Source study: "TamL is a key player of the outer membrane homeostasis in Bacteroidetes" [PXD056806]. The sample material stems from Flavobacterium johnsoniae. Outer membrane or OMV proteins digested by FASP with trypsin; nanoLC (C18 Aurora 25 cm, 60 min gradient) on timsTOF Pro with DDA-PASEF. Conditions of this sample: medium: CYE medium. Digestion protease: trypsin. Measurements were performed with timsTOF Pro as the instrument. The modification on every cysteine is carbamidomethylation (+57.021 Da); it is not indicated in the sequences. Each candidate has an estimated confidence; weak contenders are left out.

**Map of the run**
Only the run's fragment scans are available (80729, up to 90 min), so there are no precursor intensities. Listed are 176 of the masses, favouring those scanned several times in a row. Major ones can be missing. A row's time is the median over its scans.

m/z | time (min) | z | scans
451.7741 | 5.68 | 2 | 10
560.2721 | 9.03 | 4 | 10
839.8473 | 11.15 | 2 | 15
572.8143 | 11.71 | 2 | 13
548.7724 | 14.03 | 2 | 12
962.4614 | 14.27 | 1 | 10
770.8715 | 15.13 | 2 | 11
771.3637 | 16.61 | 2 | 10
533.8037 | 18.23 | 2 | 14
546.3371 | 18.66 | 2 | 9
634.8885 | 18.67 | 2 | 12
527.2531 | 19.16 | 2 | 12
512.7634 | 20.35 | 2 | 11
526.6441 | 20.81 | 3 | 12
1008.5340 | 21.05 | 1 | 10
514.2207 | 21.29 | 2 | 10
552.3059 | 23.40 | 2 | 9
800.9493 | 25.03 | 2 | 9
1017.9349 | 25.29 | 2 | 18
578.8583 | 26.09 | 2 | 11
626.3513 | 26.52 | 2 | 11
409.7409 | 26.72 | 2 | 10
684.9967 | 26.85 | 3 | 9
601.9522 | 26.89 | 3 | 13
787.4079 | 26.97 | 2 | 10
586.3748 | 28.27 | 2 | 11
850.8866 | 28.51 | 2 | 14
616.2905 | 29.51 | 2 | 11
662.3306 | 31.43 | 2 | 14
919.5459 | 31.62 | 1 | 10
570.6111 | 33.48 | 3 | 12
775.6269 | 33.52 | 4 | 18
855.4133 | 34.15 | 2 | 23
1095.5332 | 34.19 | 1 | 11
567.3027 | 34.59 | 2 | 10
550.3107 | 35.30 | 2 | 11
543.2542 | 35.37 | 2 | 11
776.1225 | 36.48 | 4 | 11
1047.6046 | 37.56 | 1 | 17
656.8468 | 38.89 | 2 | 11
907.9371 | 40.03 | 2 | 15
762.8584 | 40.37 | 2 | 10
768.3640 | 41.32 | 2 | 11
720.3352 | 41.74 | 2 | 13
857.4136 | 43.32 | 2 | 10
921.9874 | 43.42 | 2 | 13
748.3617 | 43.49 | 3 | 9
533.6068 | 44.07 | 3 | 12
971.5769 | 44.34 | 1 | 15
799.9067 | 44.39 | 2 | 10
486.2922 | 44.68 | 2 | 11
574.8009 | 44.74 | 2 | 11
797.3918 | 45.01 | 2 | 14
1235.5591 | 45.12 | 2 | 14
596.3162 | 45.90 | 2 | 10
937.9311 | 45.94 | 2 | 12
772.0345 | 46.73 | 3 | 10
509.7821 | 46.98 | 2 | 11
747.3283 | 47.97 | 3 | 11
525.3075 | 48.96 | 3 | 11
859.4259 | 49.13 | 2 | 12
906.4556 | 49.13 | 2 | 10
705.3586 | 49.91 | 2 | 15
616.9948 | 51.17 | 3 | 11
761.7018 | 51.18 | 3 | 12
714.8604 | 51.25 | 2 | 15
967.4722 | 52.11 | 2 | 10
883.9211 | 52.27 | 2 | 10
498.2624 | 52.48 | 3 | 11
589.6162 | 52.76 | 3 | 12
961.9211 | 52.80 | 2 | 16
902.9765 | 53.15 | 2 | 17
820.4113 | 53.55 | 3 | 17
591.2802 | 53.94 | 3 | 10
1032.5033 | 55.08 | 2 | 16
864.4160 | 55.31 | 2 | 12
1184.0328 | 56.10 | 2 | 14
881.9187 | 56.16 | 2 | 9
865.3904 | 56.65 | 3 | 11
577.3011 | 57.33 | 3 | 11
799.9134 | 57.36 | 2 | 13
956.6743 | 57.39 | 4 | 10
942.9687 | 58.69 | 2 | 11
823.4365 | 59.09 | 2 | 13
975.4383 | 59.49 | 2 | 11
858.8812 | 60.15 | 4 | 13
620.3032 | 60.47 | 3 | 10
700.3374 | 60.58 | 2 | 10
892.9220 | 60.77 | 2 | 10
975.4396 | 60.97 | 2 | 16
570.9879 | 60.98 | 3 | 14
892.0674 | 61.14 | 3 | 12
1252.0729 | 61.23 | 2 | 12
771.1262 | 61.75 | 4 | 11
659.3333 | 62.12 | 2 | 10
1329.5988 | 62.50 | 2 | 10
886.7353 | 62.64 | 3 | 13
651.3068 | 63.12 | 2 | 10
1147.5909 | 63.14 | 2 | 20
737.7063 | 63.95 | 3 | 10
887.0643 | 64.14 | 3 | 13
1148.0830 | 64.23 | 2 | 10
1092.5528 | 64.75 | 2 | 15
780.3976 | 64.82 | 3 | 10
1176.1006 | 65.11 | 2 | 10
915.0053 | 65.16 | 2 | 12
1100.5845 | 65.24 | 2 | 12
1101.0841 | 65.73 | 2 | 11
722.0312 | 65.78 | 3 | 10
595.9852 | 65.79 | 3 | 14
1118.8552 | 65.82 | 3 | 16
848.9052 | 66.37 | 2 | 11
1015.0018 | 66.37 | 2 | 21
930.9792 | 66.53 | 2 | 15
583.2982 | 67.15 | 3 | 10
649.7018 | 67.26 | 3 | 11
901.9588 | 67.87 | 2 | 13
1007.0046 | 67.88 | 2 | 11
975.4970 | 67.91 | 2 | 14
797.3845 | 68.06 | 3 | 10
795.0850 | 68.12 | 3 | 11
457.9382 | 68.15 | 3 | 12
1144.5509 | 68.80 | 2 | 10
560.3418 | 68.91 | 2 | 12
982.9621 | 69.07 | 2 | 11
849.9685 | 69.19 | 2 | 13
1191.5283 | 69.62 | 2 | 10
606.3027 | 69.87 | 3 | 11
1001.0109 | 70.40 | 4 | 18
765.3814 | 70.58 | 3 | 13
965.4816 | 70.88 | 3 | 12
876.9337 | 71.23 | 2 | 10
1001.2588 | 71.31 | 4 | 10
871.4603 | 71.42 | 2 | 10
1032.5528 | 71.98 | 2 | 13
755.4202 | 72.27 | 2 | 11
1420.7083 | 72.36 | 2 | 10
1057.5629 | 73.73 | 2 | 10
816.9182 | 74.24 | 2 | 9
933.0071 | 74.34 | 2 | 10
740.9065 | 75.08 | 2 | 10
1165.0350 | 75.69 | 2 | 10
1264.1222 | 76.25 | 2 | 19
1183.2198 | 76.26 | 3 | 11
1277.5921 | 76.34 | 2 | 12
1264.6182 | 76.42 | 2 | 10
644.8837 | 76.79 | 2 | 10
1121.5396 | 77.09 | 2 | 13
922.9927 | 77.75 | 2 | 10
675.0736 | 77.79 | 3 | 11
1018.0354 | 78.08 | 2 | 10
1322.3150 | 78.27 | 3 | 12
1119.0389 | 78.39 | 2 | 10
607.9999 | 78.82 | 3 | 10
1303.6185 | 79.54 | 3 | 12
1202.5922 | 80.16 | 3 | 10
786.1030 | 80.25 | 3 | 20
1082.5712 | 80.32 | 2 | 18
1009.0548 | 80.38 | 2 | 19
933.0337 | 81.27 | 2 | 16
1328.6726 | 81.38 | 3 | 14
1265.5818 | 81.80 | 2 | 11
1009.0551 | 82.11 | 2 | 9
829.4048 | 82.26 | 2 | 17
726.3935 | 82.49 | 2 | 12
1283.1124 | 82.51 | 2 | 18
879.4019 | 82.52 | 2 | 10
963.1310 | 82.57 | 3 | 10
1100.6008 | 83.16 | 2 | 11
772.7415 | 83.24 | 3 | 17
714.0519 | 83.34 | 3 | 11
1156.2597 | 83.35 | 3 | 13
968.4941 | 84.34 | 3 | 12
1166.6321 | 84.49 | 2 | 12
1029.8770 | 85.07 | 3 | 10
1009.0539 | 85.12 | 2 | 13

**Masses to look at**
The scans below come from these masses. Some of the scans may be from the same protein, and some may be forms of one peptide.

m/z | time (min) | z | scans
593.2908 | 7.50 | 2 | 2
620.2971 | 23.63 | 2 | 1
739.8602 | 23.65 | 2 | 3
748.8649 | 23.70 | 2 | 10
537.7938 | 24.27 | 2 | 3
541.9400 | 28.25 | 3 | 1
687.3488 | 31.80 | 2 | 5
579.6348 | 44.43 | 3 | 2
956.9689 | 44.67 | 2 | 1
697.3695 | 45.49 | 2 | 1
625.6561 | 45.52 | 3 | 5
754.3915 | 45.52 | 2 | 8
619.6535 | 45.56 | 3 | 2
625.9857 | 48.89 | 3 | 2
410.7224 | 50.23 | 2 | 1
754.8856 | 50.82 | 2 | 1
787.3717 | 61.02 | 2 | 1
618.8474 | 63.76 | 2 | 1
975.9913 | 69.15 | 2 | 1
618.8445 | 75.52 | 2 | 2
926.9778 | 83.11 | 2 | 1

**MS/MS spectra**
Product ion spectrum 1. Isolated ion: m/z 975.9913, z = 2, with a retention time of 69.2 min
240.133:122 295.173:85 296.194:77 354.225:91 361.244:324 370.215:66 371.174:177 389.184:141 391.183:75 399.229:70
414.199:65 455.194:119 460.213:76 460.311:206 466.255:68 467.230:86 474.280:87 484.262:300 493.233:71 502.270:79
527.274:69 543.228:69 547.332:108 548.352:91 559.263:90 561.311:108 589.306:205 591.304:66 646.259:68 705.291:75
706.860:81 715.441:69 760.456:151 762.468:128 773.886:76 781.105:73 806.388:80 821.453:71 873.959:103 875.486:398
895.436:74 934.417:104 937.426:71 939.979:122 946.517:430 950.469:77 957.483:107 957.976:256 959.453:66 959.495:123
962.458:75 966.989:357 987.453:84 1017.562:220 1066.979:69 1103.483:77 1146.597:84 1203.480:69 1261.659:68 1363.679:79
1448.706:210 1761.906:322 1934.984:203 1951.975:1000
What each peak is:
mz,ion
946.52,y9
875.49,y8
966.99,prec-NH3++
361.24,y3
1761.91,y17
484.26,b5-H2O
1017.56,y10
1448.71,y14
460.31,y4
589.31,b6
371.17,b4-H2O
760.46,y7
389.18,b4
987.45,b10-NH3
1146.60,y11
502.27,b5
Top hit: GMISLSTNEAADNVSVTLK picked at isotope +1
Reliability: fair, 65%
Could also be: GMISLSTN[+0.9840]EAADNVSVTLK (speculative, 25%)
The extra dalton could be deamidation or an isotope peak.
Source protein: TonB-dependent siderophore receptor (Fjoh_4221, A5FC34)

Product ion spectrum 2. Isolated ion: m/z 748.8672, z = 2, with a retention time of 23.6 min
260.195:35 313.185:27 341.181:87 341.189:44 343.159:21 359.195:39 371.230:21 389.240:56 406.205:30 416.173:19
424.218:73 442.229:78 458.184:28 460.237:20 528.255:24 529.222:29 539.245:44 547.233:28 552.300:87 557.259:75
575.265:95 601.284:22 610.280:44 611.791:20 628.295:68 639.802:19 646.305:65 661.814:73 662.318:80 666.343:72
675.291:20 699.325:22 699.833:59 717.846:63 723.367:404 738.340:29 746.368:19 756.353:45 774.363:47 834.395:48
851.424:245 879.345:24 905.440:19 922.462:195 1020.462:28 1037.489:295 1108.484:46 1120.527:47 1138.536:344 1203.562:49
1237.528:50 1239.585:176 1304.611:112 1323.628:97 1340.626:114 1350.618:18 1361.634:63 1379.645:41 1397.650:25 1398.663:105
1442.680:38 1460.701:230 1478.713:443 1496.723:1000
What each peak is:
mz,ion
1496.72,prec
723.37,y6
1138.54,y10
1037.49,y9
851.42,y7
922.46,y8
1239.59,y11
1340.63,y12
575.27,b6
341.18,b4-H2O
552.30,y4
662.32,y12-H2O++ isotope
442.23,b5-H2O
557.26,b6-H2O
661.81,y12-H2O++
666.34,y5
628.30,b7-H2O
646.31,b7
389.24,y3
1237.53,b12
834.40,y7-NH3
1120.53,y10-H2O
774.36,b8
1108.48,b11
756.35,b8-H2O
1379.65,y13-H2O
359.20,b4
260.20,y2
1020.46,y9-NH3
1397.65,y13
699.33,y13++
371.23,y3-H2O
611.79,y11-NH3++
460.24,b5
746.37,a8
416.17,internal TDAQ
905.44,y8-NH3
1350.62,b13
Top hit: VGTTTDAQGNYEIK
Reliability: firm, 99%
Source protein: TonB-dependent siderophore receptor (Fjoh_4221, A5FC34)

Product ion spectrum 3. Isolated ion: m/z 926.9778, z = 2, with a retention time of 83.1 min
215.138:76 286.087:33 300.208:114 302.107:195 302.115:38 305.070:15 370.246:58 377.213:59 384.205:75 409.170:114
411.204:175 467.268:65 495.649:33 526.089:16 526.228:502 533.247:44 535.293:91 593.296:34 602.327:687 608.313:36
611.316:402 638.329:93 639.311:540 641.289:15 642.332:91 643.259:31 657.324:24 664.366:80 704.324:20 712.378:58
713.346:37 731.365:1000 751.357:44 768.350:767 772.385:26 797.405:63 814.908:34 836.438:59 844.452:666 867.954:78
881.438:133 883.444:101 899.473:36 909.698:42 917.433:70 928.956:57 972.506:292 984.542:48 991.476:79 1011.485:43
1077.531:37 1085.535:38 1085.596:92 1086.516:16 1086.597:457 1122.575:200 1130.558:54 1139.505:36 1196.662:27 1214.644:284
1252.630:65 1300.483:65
What each peak is:
mz,ion
731.37,y6
768.35,b6
602.33,y5
844.45,y7
639.31,b5
526.23,b4
611.32,a5
972.51,y8
1214.64,y10
1122.58,b9
411.20,b3
881.44,b7
1085.60,y9
664.37,y11++
991.48,b8-H2O
377.21,y3
302.12,internal WD
713.35,y6-H2O
814.91,y13++
Top hit: [-17.0265]-QLWDIELQLEPQTTR
Reliability: firm, 99%
Source protein: WavE lipopolysaccharide synthesis (Fjoh_0346, A5FN41)

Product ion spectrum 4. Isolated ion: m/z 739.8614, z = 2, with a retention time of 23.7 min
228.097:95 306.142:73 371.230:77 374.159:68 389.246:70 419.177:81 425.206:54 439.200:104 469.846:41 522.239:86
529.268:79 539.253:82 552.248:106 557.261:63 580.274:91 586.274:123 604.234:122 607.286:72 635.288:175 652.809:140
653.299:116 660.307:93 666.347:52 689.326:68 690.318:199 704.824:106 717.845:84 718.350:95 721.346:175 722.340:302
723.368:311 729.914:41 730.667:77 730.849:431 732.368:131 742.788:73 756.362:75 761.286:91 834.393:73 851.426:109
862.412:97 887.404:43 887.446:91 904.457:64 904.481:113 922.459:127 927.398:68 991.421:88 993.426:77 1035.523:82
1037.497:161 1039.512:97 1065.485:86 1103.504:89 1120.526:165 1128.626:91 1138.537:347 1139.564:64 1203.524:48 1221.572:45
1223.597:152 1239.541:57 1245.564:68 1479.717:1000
What each peak is:
mz,ion
730.85,prec-H2O++
1138.54,y10
723.37,y6
690.32,y13++
1120.53,y10-H2O
1037.50,y9
652.81,y12-H2O++
922.46,y8
653.30,y12-NH3++
851.43,y7
539.25,b6-H2O
371.23,y3-H2O
756.36,b8
834.39,y7-NH3
389.25,y3
904.46,y8-H2O
557.26,b6
666.35,y5
1221.57,y11
Top hit: VGTT[-18.0106]TDAQGNYEIK
Reliability: tentative, 45%
Could also be: VGTTT[-18.0106]DAQGNYEIK (speculative, 30%); VGT[-18.0106]TTDAQGNYEIK (speculative, 15%)
The peaks do not settle the modification site.
Source protein: TonB-dependent siderophore receptor (Fjoh_4221, A5FC34)

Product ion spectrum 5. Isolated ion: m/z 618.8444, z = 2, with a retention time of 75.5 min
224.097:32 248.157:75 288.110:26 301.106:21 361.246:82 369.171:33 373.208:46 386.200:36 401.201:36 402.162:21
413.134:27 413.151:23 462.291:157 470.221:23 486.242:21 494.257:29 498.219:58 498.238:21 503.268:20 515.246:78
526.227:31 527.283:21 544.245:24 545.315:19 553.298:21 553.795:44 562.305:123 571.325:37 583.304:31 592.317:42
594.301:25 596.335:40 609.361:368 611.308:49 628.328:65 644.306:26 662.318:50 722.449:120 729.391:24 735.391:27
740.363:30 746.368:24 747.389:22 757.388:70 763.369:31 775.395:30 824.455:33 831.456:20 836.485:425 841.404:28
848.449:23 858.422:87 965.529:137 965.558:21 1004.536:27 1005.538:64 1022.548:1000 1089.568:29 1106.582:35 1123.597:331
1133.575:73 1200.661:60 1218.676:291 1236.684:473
What each peak is:
mz,ion
1022.55,y9
1236.68,prec
836.49,y7
609.36,y5
1123.60,y10
462.29,y4
965.53,y8
562.31,y10++
722.45,y6
361.25,y3
515.25,b5
248.16,y2
757.39,b7-H2O
628.33,b6
498.22,b5-NH3
611.31,b6-NH3
373.21,a4
553.80,y10-NH3++
401.20,b4
1106.58,y10-NH3
775.40,b7
1004.54,y9-H2O
553.30,y10-H2O++
402.16,internal TGEN
503.27,y9-NH3++
Top hit: LTGENLFTITK
Reliability: firm, 99%
Source protein: TonB-linked outer membrane protein, SusC/RagA family (SAMN05444388_101374, A0A1M5GE35)

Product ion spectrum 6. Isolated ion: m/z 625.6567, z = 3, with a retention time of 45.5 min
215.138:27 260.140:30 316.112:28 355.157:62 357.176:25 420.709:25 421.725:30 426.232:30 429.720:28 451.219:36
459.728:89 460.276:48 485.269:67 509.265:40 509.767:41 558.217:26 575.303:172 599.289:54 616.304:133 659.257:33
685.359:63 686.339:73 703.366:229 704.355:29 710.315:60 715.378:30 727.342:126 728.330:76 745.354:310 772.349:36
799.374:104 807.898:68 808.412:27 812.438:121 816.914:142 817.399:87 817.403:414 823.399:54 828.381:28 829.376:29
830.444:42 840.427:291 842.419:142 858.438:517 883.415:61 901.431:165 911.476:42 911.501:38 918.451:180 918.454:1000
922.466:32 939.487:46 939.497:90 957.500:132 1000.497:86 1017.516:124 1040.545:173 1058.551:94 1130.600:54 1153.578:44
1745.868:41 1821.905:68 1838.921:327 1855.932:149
What each peak is:
mz,ion
918.45,y8
858.44,b7
817.40,y7
745.35,b6
840.43,b7-H2O
703.37,y6
1040.55,b9-H2O
575.30,y5
901.43,y8-NH3
816.91,y14++
957.50,b8
727.34,b6-H2O
1017.52,y9
799.37,b14-H2O++
1058.55,b9
939.50,b8-H2O
459.73,y8++
1000.50,y9-NH3
728.33,b6-NH3
686.34,y6-NH3
485.27,internal KDQL
1130.60,y10
599.29,b5-H2O
460.28,y4
830.44,a7
509.77,y9++ isotope
509.27,y9++
451.22,y8-NH3++
260.14,internal MK
316.11,internal DEA
429.72,b7++
215.14,a2
357.18,internal DQL
Top hit: ELMKDQLVTNQDEALK
Reliability: firm, 99%
Source protein: TonB-dependent siderophore receptor (Fjoh_4221, A5FC34)

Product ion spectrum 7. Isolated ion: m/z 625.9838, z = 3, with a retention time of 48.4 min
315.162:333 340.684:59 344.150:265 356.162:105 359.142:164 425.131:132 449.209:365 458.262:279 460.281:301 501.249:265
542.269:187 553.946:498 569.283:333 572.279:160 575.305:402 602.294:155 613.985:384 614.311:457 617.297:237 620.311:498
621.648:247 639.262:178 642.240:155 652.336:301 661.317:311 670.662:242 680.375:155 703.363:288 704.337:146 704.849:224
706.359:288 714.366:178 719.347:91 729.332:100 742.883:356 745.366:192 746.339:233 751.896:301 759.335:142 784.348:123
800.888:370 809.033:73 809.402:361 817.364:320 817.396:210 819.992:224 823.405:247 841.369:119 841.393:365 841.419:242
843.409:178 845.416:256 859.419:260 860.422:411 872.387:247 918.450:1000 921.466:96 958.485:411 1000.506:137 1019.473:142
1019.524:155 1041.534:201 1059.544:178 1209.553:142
Against scan 6, this peptide measures about 0.98 Da heavier. Shared peaks include scan 6's y4, y5, y6, y7 and y8. Shifted by that mass: that scan's b6 to 746.34, b7 to 859.42, b8 to 958.49, b9 to 1059.54.
What each peak is:
mz,ion
918.45,y8
620.31,prec-NH3+++
958.49,b8
575.31,y5
742.88,y13-H2O++
460.28,y4
751.90,y13++
703.36,y6
859.42,b7
841.42,b7-H2O
617.30,b5
746.34,b6
817.40,y7
1041.53,b9-H2O
1059.54,b9
1000.51,y9-NH3
356.16,b3-H2O
Top hit: ELMKDQ[+0.9840]LVTNQDEALK
Reliability: firm, 98%
Source protein: TonB-dependent siderophore receptor (Fjoh_4221, A5FC34)

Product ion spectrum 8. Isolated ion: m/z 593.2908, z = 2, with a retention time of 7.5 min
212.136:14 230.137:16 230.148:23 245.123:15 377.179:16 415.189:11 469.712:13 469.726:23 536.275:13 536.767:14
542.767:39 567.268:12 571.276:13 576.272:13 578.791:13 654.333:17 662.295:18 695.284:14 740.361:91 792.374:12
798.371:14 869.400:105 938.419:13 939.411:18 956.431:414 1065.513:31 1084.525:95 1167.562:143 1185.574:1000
What each peak is:
mz,ion
1185.57,prec
956.43,y8
869.40,y7
1084.53,y9
740.36,y6
542.77,y9++
230.15,b2
939.41,y8-NH3
662.30,b6
245.12,y2-NH3
212.14,b2-H2O
469.71,y8-H2O++
938.42,y8-H2O
Top hit: TKSESEYVSR
Reliability: firm, 99%
Source protein: TonB-dependent siderophore receptor (Fjoh_4221, A5FC34)

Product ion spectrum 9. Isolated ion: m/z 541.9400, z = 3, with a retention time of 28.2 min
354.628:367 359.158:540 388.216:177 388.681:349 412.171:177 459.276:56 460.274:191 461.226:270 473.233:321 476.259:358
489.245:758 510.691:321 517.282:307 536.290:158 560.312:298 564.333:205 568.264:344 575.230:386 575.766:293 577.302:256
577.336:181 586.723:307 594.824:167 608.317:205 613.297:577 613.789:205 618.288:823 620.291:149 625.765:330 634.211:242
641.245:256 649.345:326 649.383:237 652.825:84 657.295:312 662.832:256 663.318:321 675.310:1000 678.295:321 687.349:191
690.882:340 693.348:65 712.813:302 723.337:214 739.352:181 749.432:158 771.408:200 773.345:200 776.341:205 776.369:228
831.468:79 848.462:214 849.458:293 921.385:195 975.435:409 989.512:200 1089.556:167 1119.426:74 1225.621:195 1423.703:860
What each peak is:
mz,ion
675.31,y6
1423.70,y14
618.29,y5
489.25,y4
613.30,y12++
359.16,internal ATGE
975.44,y10
388.68,y7++
657.30,y6-H2O
848.46,b9
776.34,y7
536.29,b5
652.83,y13-H2O++
Top hit: SLTPHIGAATGEAQDR
Reliability: firm, 99%
Source protein: D-isomer specific 2-hydroxyacid dehydrogenase, NAD-binding (Fjoh_2461, A5FH27)

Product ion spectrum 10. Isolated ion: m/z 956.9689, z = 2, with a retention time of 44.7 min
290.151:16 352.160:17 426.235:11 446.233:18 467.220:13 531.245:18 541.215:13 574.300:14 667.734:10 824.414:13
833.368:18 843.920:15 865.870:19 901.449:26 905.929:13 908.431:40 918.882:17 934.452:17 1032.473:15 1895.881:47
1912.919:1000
What each peak is:
mz,ion
1912.92,prec
908.43,y18++
901.45,y8
446.23,y4
290.15,y2
843.92,y17++
1032.47,y9
574.30,y5
824.41,b9
Top hit: PEIGGPTTAGMNNVQGVDR
Reliability: good, 90%
Source protein: TonB-linked outer membrane protein, SusC/RagA family (SAMN05444388_101374, A0A1M5GE35)

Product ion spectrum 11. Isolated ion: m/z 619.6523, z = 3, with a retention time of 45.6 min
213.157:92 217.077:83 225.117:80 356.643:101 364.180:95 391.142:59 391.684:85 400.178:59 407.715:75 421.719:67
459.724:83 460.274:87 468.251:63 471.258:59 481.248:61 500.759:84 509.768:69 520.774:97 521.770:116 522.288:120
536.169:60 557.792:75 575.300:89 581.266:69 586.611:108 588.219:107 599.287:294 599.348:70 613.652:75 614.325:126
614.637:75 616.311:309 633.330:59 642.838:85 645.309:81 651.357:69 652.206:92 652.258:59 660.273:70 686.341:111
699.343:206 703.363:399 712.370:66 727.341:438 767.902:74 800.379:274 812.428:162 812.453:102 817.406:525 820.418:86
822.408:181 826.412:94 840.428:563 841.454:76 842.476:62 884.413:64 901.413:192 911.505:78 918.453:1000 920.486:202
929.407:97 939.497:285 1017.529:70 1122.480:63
Against scan 6, this peptide measures about 18.01 Da lighter. The peaks in common include that scan's y4, y5, y6, y7, y8, y8++ and y9. Shifted by that mass: scan 6's b6 to 727.34, b7 to 840.43, b8 to 939.50.
What each peak is:
mz,ion
918.45,y8
840.43,b7
817.41,y7
727.34,b6
703.36,y6
599.29,b5
939.50,b8
800.38,y7-NH3
699.34,b12++
901.41,y8-NH3
822.41,b7-H2O
812.43,a7
686.34,y6-NH3
520.77,b9++
364.18,b6++
575.30,y5
460.27,y4
500.76,y9-NH3++
459.72,y8++
911.51,a8
613.65,prec-H2O+++
1017.53,y9
581.27,b5-H2O
Top hit: [-18.0106]-ELMKDQLVTNQDEALK
Reliability: fair, 65%
Could also be: other (speculative, 35%)
Source protein: TonB-dependent siderophore receptor (Fjoh_4221, A5FC34), if the peptide is right

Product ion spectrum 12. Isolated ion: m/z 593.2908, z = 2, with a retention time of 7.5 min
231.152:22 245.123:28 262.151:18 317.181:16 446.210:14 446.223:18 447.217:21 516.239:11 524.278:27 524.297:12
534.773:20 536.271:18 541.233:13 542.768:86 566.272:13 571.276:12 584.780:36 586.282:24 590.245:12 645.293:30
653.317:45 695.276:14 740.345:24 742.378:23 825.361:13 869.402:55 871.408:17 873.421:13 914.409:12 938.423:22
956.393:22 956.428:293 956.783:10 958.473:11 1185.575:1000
The same precursor as scan 8 and at about the same time. The peaks in common include that scan's y6, y7, y8 and y9++.
What each peak is:
mz,ion
1185.58,prec
956.43,y8
542.77,y9++
869.40,y7
653.32,y5
584.78,prec-NH3++
245.12,y2-NH3
524.28,y4
740.35,y6
938.42,y8-H2O
262.15,y2
446.22,b4
317.18,b3
825.36,b7
516.24,b5-NH3
Top hit: TKSESEYVSR
Reliability: firm, 99%
Source protein: TonB-dependent siderophore receptor (Fjoh_4221, A5FC34)

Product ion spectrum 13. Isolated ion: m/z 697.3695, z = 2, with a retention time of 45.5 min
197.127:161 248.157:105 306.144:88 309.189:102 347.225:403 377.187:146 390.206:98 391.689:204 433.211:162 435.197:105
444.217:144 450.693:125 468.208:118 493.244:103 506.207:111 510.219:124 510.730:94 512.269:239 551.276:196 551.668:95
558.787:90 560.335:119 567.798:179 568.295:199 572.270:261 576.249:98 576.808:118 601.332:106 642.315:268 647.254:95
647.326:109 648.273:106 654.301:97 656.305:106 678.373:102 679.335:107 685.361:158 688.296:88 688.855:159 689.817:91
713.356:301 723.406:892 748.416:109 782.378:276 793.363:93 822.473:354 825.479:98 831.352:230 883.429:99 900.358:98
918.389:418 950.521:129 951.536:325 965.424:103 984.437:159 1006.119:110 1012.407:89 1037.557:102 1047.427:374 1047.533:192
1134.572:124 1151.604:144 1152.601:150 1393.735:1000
What each peak is:
mz,ion
1393.74,prec
723.41,y6
347.23,y3
822.47,y7
572.27,b5
568.30,y10-NH3++ isotope
567.80,y10-NH3++
688.86,prec-NH3++
1152.60,y10 isotope
444.22,b4
1151.60,y10
950.52,y8
1134.57,y10-NH3
560.34,y5
248.16,y2
1037.56,y9
654.30,b6-NH3
Top hit: LENSQVYNVVTK
Reliability: firm, 99%
Source protein: TonB-dependent siderophore receptor (Fjoh_4221, A5FC34)

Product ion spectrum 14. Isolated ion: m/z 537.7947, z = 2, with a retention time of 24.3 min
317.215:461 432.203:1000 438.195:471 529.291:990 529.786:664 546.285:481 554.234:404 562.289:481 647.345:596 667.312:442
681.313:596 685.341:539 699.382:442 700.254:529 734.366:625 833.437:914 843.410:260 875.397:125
What each peak is:
mz,ion
529.29,b5
833.44,y8
734.37,y7
647.35,y6
546.29,y5
317.22,y3
Top hit: QIVSTNN[+0.9840]GLK
Reliability: good, 95%
Source protein: WavE lipopolysaccharide synthesis (Fjoh_0346, A5FN41)

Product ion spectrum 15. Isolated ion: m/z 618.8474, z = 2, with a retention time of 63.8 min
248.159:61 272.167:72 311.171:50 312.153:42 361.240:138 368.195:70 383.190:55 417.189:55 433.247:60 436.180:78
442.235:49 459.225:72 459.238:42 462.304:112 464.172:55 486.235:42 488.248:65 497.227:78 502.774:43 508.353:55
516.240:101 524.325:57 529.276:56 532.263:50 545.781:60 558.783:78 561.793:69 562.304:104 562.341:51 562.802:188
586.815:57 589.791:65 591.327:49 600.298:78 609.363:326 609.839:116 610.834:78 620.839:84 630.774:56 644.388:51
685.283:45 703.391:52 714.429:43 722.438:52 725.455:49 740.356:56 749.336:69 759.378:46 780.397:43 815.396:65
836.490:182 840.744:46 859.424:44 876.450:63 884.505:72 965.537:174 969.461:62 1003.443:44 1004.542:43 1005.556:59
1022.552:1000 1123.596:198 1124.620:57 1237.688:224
The same precursor as scan 5, but 12 min earlier. The peaks in common include that scan's y3, y5, y6, y7, y8, y9, y10 and y10++.
What each peak is:
mz,ion
1022.55,y9
609.36,y5
1123.60,y10
836.49,y7
965.54,y8
361.24,y3
609.84,prec-H2O++
562.30,y10++
497.23,b5-H2O
876.45,b8
248.16,y2
383.19,b4-H2O
722.44,y6
859.42,b8-NH3
1004.54,y9-H2O
502.77,y9-H2O++
Top hit: LTGENLFTITK
Reliability: firm, 99%
Source protein: TonB-linked outer membrane protein, SusC/RagA family (SAMN05444388_101374, A0A1M5GE35)

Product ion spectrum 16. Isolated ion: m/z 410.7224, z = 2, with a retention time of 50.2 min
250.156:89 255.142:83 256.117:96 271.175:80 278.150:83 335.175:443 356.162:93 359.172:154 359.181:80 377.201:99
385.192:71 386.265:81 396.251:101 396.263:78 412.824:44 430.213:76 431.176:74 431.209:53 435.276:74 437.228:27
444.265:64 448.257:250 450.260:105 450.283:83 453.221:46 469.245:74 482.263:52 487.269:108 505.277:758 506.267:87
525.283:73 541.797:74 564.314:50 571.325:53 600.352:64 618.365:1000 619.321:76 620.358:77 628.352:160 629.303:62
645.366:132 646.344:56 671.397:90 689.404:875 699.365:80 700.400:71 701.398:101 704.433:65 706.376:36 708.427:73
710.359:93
What each peak is:
mz,ion
618.37,y6
689.40,y7
505.28,y5
335.18,y3
448.26,y4
359.17,internal GLGM
278.15,y2
525.28,b6-H2O
Top hit: MALGLGMK
Reliability: firm, 99%
Source protein: D-isomer specific 2-hydroxyacid dehydrogenase, NAD-binding (Fjoh_2461, A5FH27)

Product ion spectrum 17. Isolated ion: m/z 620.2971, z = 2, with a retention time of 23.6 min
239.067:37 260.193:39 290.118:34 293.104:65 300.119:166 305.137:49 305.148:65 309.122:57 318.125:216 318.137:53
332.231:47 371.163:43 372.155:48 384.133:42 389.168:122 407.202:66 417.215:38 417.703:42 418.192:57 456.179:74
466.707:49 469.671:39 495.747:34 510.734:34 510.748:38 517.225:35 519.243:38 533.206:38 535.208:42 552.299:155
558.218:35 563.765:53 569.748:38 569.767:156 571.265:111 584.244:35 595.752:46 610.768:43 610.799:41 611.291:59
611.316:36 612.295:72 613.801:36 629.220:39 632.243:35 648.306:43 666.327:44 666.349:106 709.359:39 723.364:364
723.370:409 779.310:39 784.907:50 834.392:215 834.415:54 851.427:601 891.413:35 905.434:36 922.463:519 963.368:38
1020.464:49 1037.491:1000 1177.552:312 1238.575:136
Against scan 2, this peptide measures about 257.14 Da lighter. The peaks in common include scan 2's y2, y4, y5, y6, y7, y8 and y9. Moved by the same mass: that scan's b6 to 318.13 (b3 here), b7 to 389.17 (b4 here), b8 to 517.23 (b5 here).
What each peak is:
mz,ion
1037.49,y9
851.43,y7
922.46,y8
723.37,y6
318.13,b3
834.39,y7-NH3
300.12,b3-H2O
569.77,y10++
552.30,y4
389.17,b4
666.35,y5
611.29,prec-H2O++
1020.46,y9-NH3
371.16,b4-H2O
417.70,y7-NH3++
260.19,y2
963.37,b9-NH3
417.22,y7-H2O++
519.24,y9++
905.43,y8-NH3
517.23,b5
510.73,y9-NH3++
Top hit: TTDAQGNYEIK
Reliability: firm, 99%
Source protein: TonB-dependent siderophore receptor (Fjoh_4221, A5FC34)

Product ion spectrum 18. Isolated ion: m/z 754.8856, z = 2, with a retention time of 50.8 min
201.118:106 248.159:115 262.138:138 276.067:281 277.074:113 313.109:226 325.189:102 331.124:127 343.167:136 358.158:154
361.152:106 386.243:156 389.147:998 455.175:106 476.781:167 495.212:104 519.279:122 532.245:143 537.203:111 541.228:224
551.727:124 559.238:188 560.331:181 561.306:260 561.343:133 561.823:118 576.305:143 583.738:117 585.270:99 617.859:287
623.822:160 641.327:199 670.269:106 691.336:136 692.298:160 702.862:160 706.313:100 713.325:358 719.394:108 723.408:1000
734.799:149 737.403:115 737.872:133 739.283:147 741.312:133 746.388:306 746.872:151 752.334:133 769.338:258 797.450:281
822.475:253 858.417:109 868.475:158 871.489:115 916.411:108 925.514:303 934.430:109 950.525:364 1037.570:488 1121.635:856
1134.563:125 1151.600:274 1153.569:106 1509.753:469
Relative to scan 13, the neutral mass is about 115.03 Da heavier. Shared peaks include that scan's y2, y5, y6, y7, y8, y9 and y10. Moved by the same mass: that scan's b4 to 559.24 (b5 here).
What each peak is:
mz,ion
723.41,y6
1037.57,y9
950.53,y8
1151.60,y10
769.34,b7-NH3
822.48,y7
541.23,b5-H2O
559.24,b5
560.33,y5
358.16,b3
576.31,y10++
331.12,internal ENS
1134.56,y10-NH3
519.28,y9++
248.16,y2
455.18,b4-NH3
670.27,b6-NH3
Top hit: N[+0.9840]LENSQVYNVVTK
Reliability: firm, 98%
Source protein: TonB-dependent siderophore receptor (Fjoh_4221, A5FC34)

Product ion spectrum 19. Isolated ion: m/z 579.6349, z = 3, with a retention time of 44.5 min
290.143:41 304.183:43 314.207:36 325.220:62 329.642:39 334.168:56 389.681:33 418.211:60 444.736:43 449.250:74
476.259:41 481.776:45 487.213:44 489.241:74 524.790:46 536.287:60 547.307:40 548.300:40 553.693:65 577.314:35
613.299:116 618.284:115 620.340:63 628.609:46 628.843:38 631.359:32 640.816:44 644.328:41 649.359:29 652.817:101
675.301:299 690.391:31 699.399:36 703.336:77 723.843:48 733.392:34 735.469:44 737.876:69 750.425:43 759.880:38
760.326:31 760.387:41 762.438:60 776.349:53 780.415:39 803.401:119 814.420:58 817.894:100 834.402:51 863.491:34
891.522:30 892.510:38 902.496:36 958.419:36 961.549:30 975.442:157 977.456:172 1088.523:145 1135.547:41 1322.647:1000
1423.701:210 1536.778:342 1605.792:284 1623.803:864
Compared with scan 9, this peptide measures about 113.08 Da heavier. Recurring here: that scan's y4, y5, y6, y7, y10, y12++ and y14. Shifted by that mass: scan 9's b5 to 649.36 (b6 here), b9 to 961.55 (b10 here).
What each peak is:
mz,ion
1322.65,y13
1623.80,y16
1536.78,y15
675.30,y6
1605.79,y16-H2O
1423.70,y14
975.44,y10
1088.52,y11
803.40,y16-H2O++
613.30,y12++
618.28,y5
652.82,y13-H2O++
703.34,y14-H2O++
449.25,internal LTPH
489.24,y4
418.21,y3
762.44,b7
776.35,y7
290.14,y2
476.26,internal PHIGA
760.39,y15-NH3++
329.64,y6-NH3++
759.88,y15-H2O++
314.21,b3
958.42,y10-NH3
631.36,b6-H2O
961.55,b10
649.36,b6
Top hit: ISLTPHIGAATGEAQDR
Reliability: firm, 99%
Source protein: D-isomer specific 2-hydroxyacid dehydrogenase, NAD-binding (Fjoh_2461, A5FH27)

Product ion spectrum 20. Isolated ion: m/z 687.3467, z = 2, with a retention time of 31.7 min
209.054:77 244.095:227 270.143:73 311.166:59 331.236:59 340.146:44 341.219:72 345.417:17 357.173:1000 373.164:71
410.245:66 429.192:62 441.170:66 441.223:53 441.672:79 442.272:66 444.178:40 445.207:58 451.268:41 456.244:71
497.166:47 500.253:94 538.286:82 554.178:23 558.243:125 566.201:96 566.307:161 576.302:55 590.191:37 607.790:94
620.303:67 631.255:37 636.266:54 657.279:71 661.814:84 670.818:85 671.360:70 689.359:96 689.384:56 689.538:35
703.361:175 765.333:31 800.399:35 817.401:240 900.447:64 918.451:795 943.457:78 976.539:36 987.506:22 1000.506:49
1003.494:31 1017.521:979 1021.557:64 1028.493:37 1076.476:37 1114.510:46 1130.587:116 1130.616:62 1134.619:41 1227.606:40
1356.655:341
Compared with scan 6, the neutral mass is about 501.27 Da lighter. Shared peaks include scan 6's y6, y7, y8, y9 and y10. Moved by the same mass: scan 6's b7 to 357.17 (b3 here).
What each peak is:
mz,ion
357.17,b3
1017.52,y9
918.45,y8
817.40,y7
244.10,b2
703.36,y6
500.25,y9-H2O++
341.22,internal QLV
456.24,b4
442.27,y4-H2O
900.45,y8-H2O
1130.62,y10
331.24,y3
1000.51,y9-NH3
1114.51,b10
340.15,b3-NH3
1227.61,b11
Top hit: DQLVTNQDEALK
Reliability: firm, 99%
Source protein: TonB-dependent siderophore receptor (Fjoh_4221, A5FC34)

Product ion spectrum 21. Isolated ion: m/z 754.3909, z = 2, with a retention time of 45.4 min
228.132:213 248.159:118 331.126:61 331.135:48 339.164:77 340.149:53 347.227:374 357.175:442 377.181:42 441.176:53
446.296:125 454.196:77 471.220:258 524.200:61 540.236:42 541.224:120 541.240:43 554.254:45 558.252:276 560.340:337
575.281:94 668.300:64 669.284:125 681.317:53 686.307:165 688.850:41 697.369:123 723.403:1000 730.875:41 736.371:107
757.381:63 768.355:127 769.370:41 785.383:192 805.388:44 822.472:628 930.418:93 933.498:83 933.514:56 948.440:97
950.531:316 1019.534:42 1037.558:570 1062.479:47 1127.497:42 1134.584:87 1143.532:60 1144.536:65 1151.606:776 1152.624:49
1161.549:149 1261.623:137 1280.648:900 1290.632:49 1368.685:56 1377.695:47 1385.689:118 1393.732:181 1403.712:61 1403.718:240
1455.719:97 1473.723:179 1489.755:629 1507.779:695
Against scan 18, the neutral mass is about 0.99 Da lighter. Recurring here: that scan's y2, y5, y6, y7, y8, y9 and y10. Moved by the same mass: scan 18's b3 to 357.18, b5 to 558.25.
What each peak is:
mz,ion
723.40,y6
1280.65,y11
1151.61,y10
1507.78,prec
822.47,y7
1037.56,y9
357.18,b3
347.23,y3
560.34,y5
950.53,y8
558.25,b5
471.22,b4
228.13,b2
785.38,b7
1393.73,y12
686.31,b6
1161.55,b10
768.36,b7-NH3
446.30,y4
669.28,b6-NH3
697.37,y12++
541.22,b5-NH3
248.16,y2
948.44,b8
930.42,b8-H2O
1134.58,y10-NH3
933.50,y8-NH3
339.16,b3-H2O
454.20,b4-NH3
1144.54,b10-NH3
668.30,b6-H2O
757.38,a7
331.13,internal ENS
1143.53,b10-H2O
340.15,b3-NH3
1062.48,b9
540.24,b5-H2O
377.18,internal VYN
688.85,y12-NH3++
Top hit: NLENSQVYNVVTK
Reliability: firm, 99%
Source protein: TonB-dependent siderophore receptor (Fjoh_4221, A5FC34)

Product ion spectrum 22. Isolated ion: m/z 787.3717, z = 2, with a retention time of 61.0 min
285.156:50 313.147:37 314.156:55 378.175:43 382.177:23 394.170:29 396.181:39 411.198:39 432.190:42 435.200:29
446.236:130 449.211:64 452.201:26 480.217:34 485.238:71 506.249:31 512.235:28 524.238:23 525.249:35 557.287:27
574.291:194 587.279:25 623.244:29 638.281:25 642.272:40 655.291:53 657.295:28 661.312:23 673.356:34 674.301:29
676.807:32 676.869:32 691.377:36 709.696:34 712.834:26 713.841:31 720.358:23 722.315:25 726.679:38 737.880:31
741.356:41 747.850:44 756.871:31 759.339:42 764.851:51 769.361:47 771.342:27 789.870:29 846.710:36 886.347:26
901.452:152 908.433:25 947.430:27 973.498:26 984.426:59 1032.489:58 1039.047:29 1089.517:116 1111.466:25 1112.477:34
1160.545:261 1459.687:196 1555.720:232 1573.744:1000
Relative to scan 10, the neutral mass is about 339.19 Da lighter. Shared peaks include scan 10's y4, y5, y8 and y9.
What each peak is:
mz,ion
1573.74,prec
1160.55,y11
1459.69,y14
574.29,y5
901.45,y8
446.24,y4
1089.52,y10
485.24,b6
1032.49,y9
655.29,b8-H2O
285.16,a4
396.18,b5-H2O
313.15,b4
673.36,y6
1112.48,b12-NH3 isotope
1111.47,b12-NH3
524.24,b7-H2O
Top hit: GGPTTAGMNNVQGVDR
Reliability: firm, 99%
Source protein: TonB-linked outer membrane protein, SusC/RagA family (SAMN05444388_101374, A0A1M5GE35)

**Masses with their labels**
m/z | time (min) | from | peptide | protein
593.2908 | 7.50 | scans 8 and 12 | TKSESEYVSR | TonB-dependent siderophore receptor (A5FC34)
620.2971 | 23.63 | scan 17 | TTDAQGNYEIK | TonB-dependent siderophore receptor (A5FC34)
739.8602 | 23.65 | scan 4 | VGTT[-18.0106]TDAQGNYEIK (site uncertain) | TonB-dependent siderophore receptor (A5FC34)
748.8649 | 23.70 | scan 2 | VGTTTDAQGNYEIK | TonB-dependent siderophore receptor (A5FC34)
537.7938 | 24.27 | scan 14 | QIVSTNN[+0.9840]GLK | WavE lipopolysaccharide synthesis (A5FN41)
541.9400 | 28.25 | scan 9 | SLTPHIGAATGEAQDR | D-isomer specific 2-hydroxyacid dehydrogenase, NAD-binding (A5FH27)
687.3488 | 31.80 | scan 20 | DQLVTNQDEALK | TonB-dependent siderophore receptor (A5FC34)
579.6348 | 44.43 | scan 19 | ISLTPHIGAATGEAQDR | D-isomer specific 2-hydroxyacid dehydrogenase, NAD-binding (A5FH27)
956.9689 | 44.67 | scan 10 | PEIGGPTTAGMNNVQGVDR | TonB-linked outer membrane protein, SusC/RagA family (A0A1M5GE35)
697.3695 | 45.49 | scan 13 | LENSQVYNVVTK | TonB-dependent siderophore receptor (A5FC34)
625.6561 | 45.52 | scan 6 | ELMKDQLVTNQDEALK | TonB-dependent siderophore receptor (A5FC34)
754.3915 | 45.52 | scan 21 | NLENSQVYNVVTK | TonB-dependent siderophore receptor (A5FC34)
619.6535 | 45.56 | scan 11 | [-18.0106]-ELMKDQLVTNQDEALK (uncertain) | TonB-dependent siderophore receptor (A5FC34), if the peptide is right
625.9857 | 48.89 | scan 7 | ELMKDQ[+0.9840]LVTNQDEALK | TonB-dependent siderophore receptor (A5FC34)
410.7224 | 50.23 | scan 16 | MALGLGMK | D-isomer specific 2-hydroxyacid dehydrogenase, NAD-binding (A5FH27)
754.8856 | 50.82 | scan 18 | N[+0.9840]LENSQVYNVVTK | TonB-dependent siderophore receptor (A5FC34)
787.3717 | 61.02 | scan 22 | GGPTTAGMNNVQGVDR | TonB-linked outer membrane protein, SusC/RagA family (A0A1M5GE35)
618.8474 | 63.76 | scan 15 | LTGENLFTITK | TonB-linked outer membrane protein, SusC/RagA family (A0A1M5GE35)
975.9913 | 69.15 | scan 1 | GMISLSTNEAADNVSVTLK picked at isotope +1 (uncertain) | TonB-dependent siderophore receptor (A5FC34)
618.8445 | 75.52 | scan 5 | LTGENLFTITK | TonB-linked outer membrane protein, SusC/RagA family (A0A1M5GE35)
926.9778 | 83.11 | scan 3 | [-17.0265]-QLWDIELQLEPQTTR | WavE lipopolysaccharide synthesis (A5FN41)

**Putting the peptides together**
- Scans 1, 2, 4, 6, 7, 8, 12, 13, 17, 18, 20 and 21: 8 peptides of TonB-dependent siderophore receptor (Fjoh_4221, A5FC34). These scans cover residues 31-49, 53-66, 123-132 and 137-165 of its 795 residues. Scan 11 may belong here too.
- Scans 3 and 14: 2 peptides of WavE lipopolysaccharide synthesis (Fjoh_0346, A5FN41). These scans cover residues 89-98 and 172-186 of its 328 residues.
- Scans 5, 10, 15 and 22: 3 peptides of TonB-linked outer membrane protein, SusC/RagA family (SAMN05444388_101374, A0A1M5GE35). These scans cover residues 998-1008 and 1014-1032 of its 1049 residues.
- Scans 9, 16 and 19: 3 peptides of D-isomer specific 2-hydroxyacid dehydrogenase, NAD-binding (Fjoh_2461, A5FH27). These scans cover residues 164-171 and 286-302 of its 316 residues.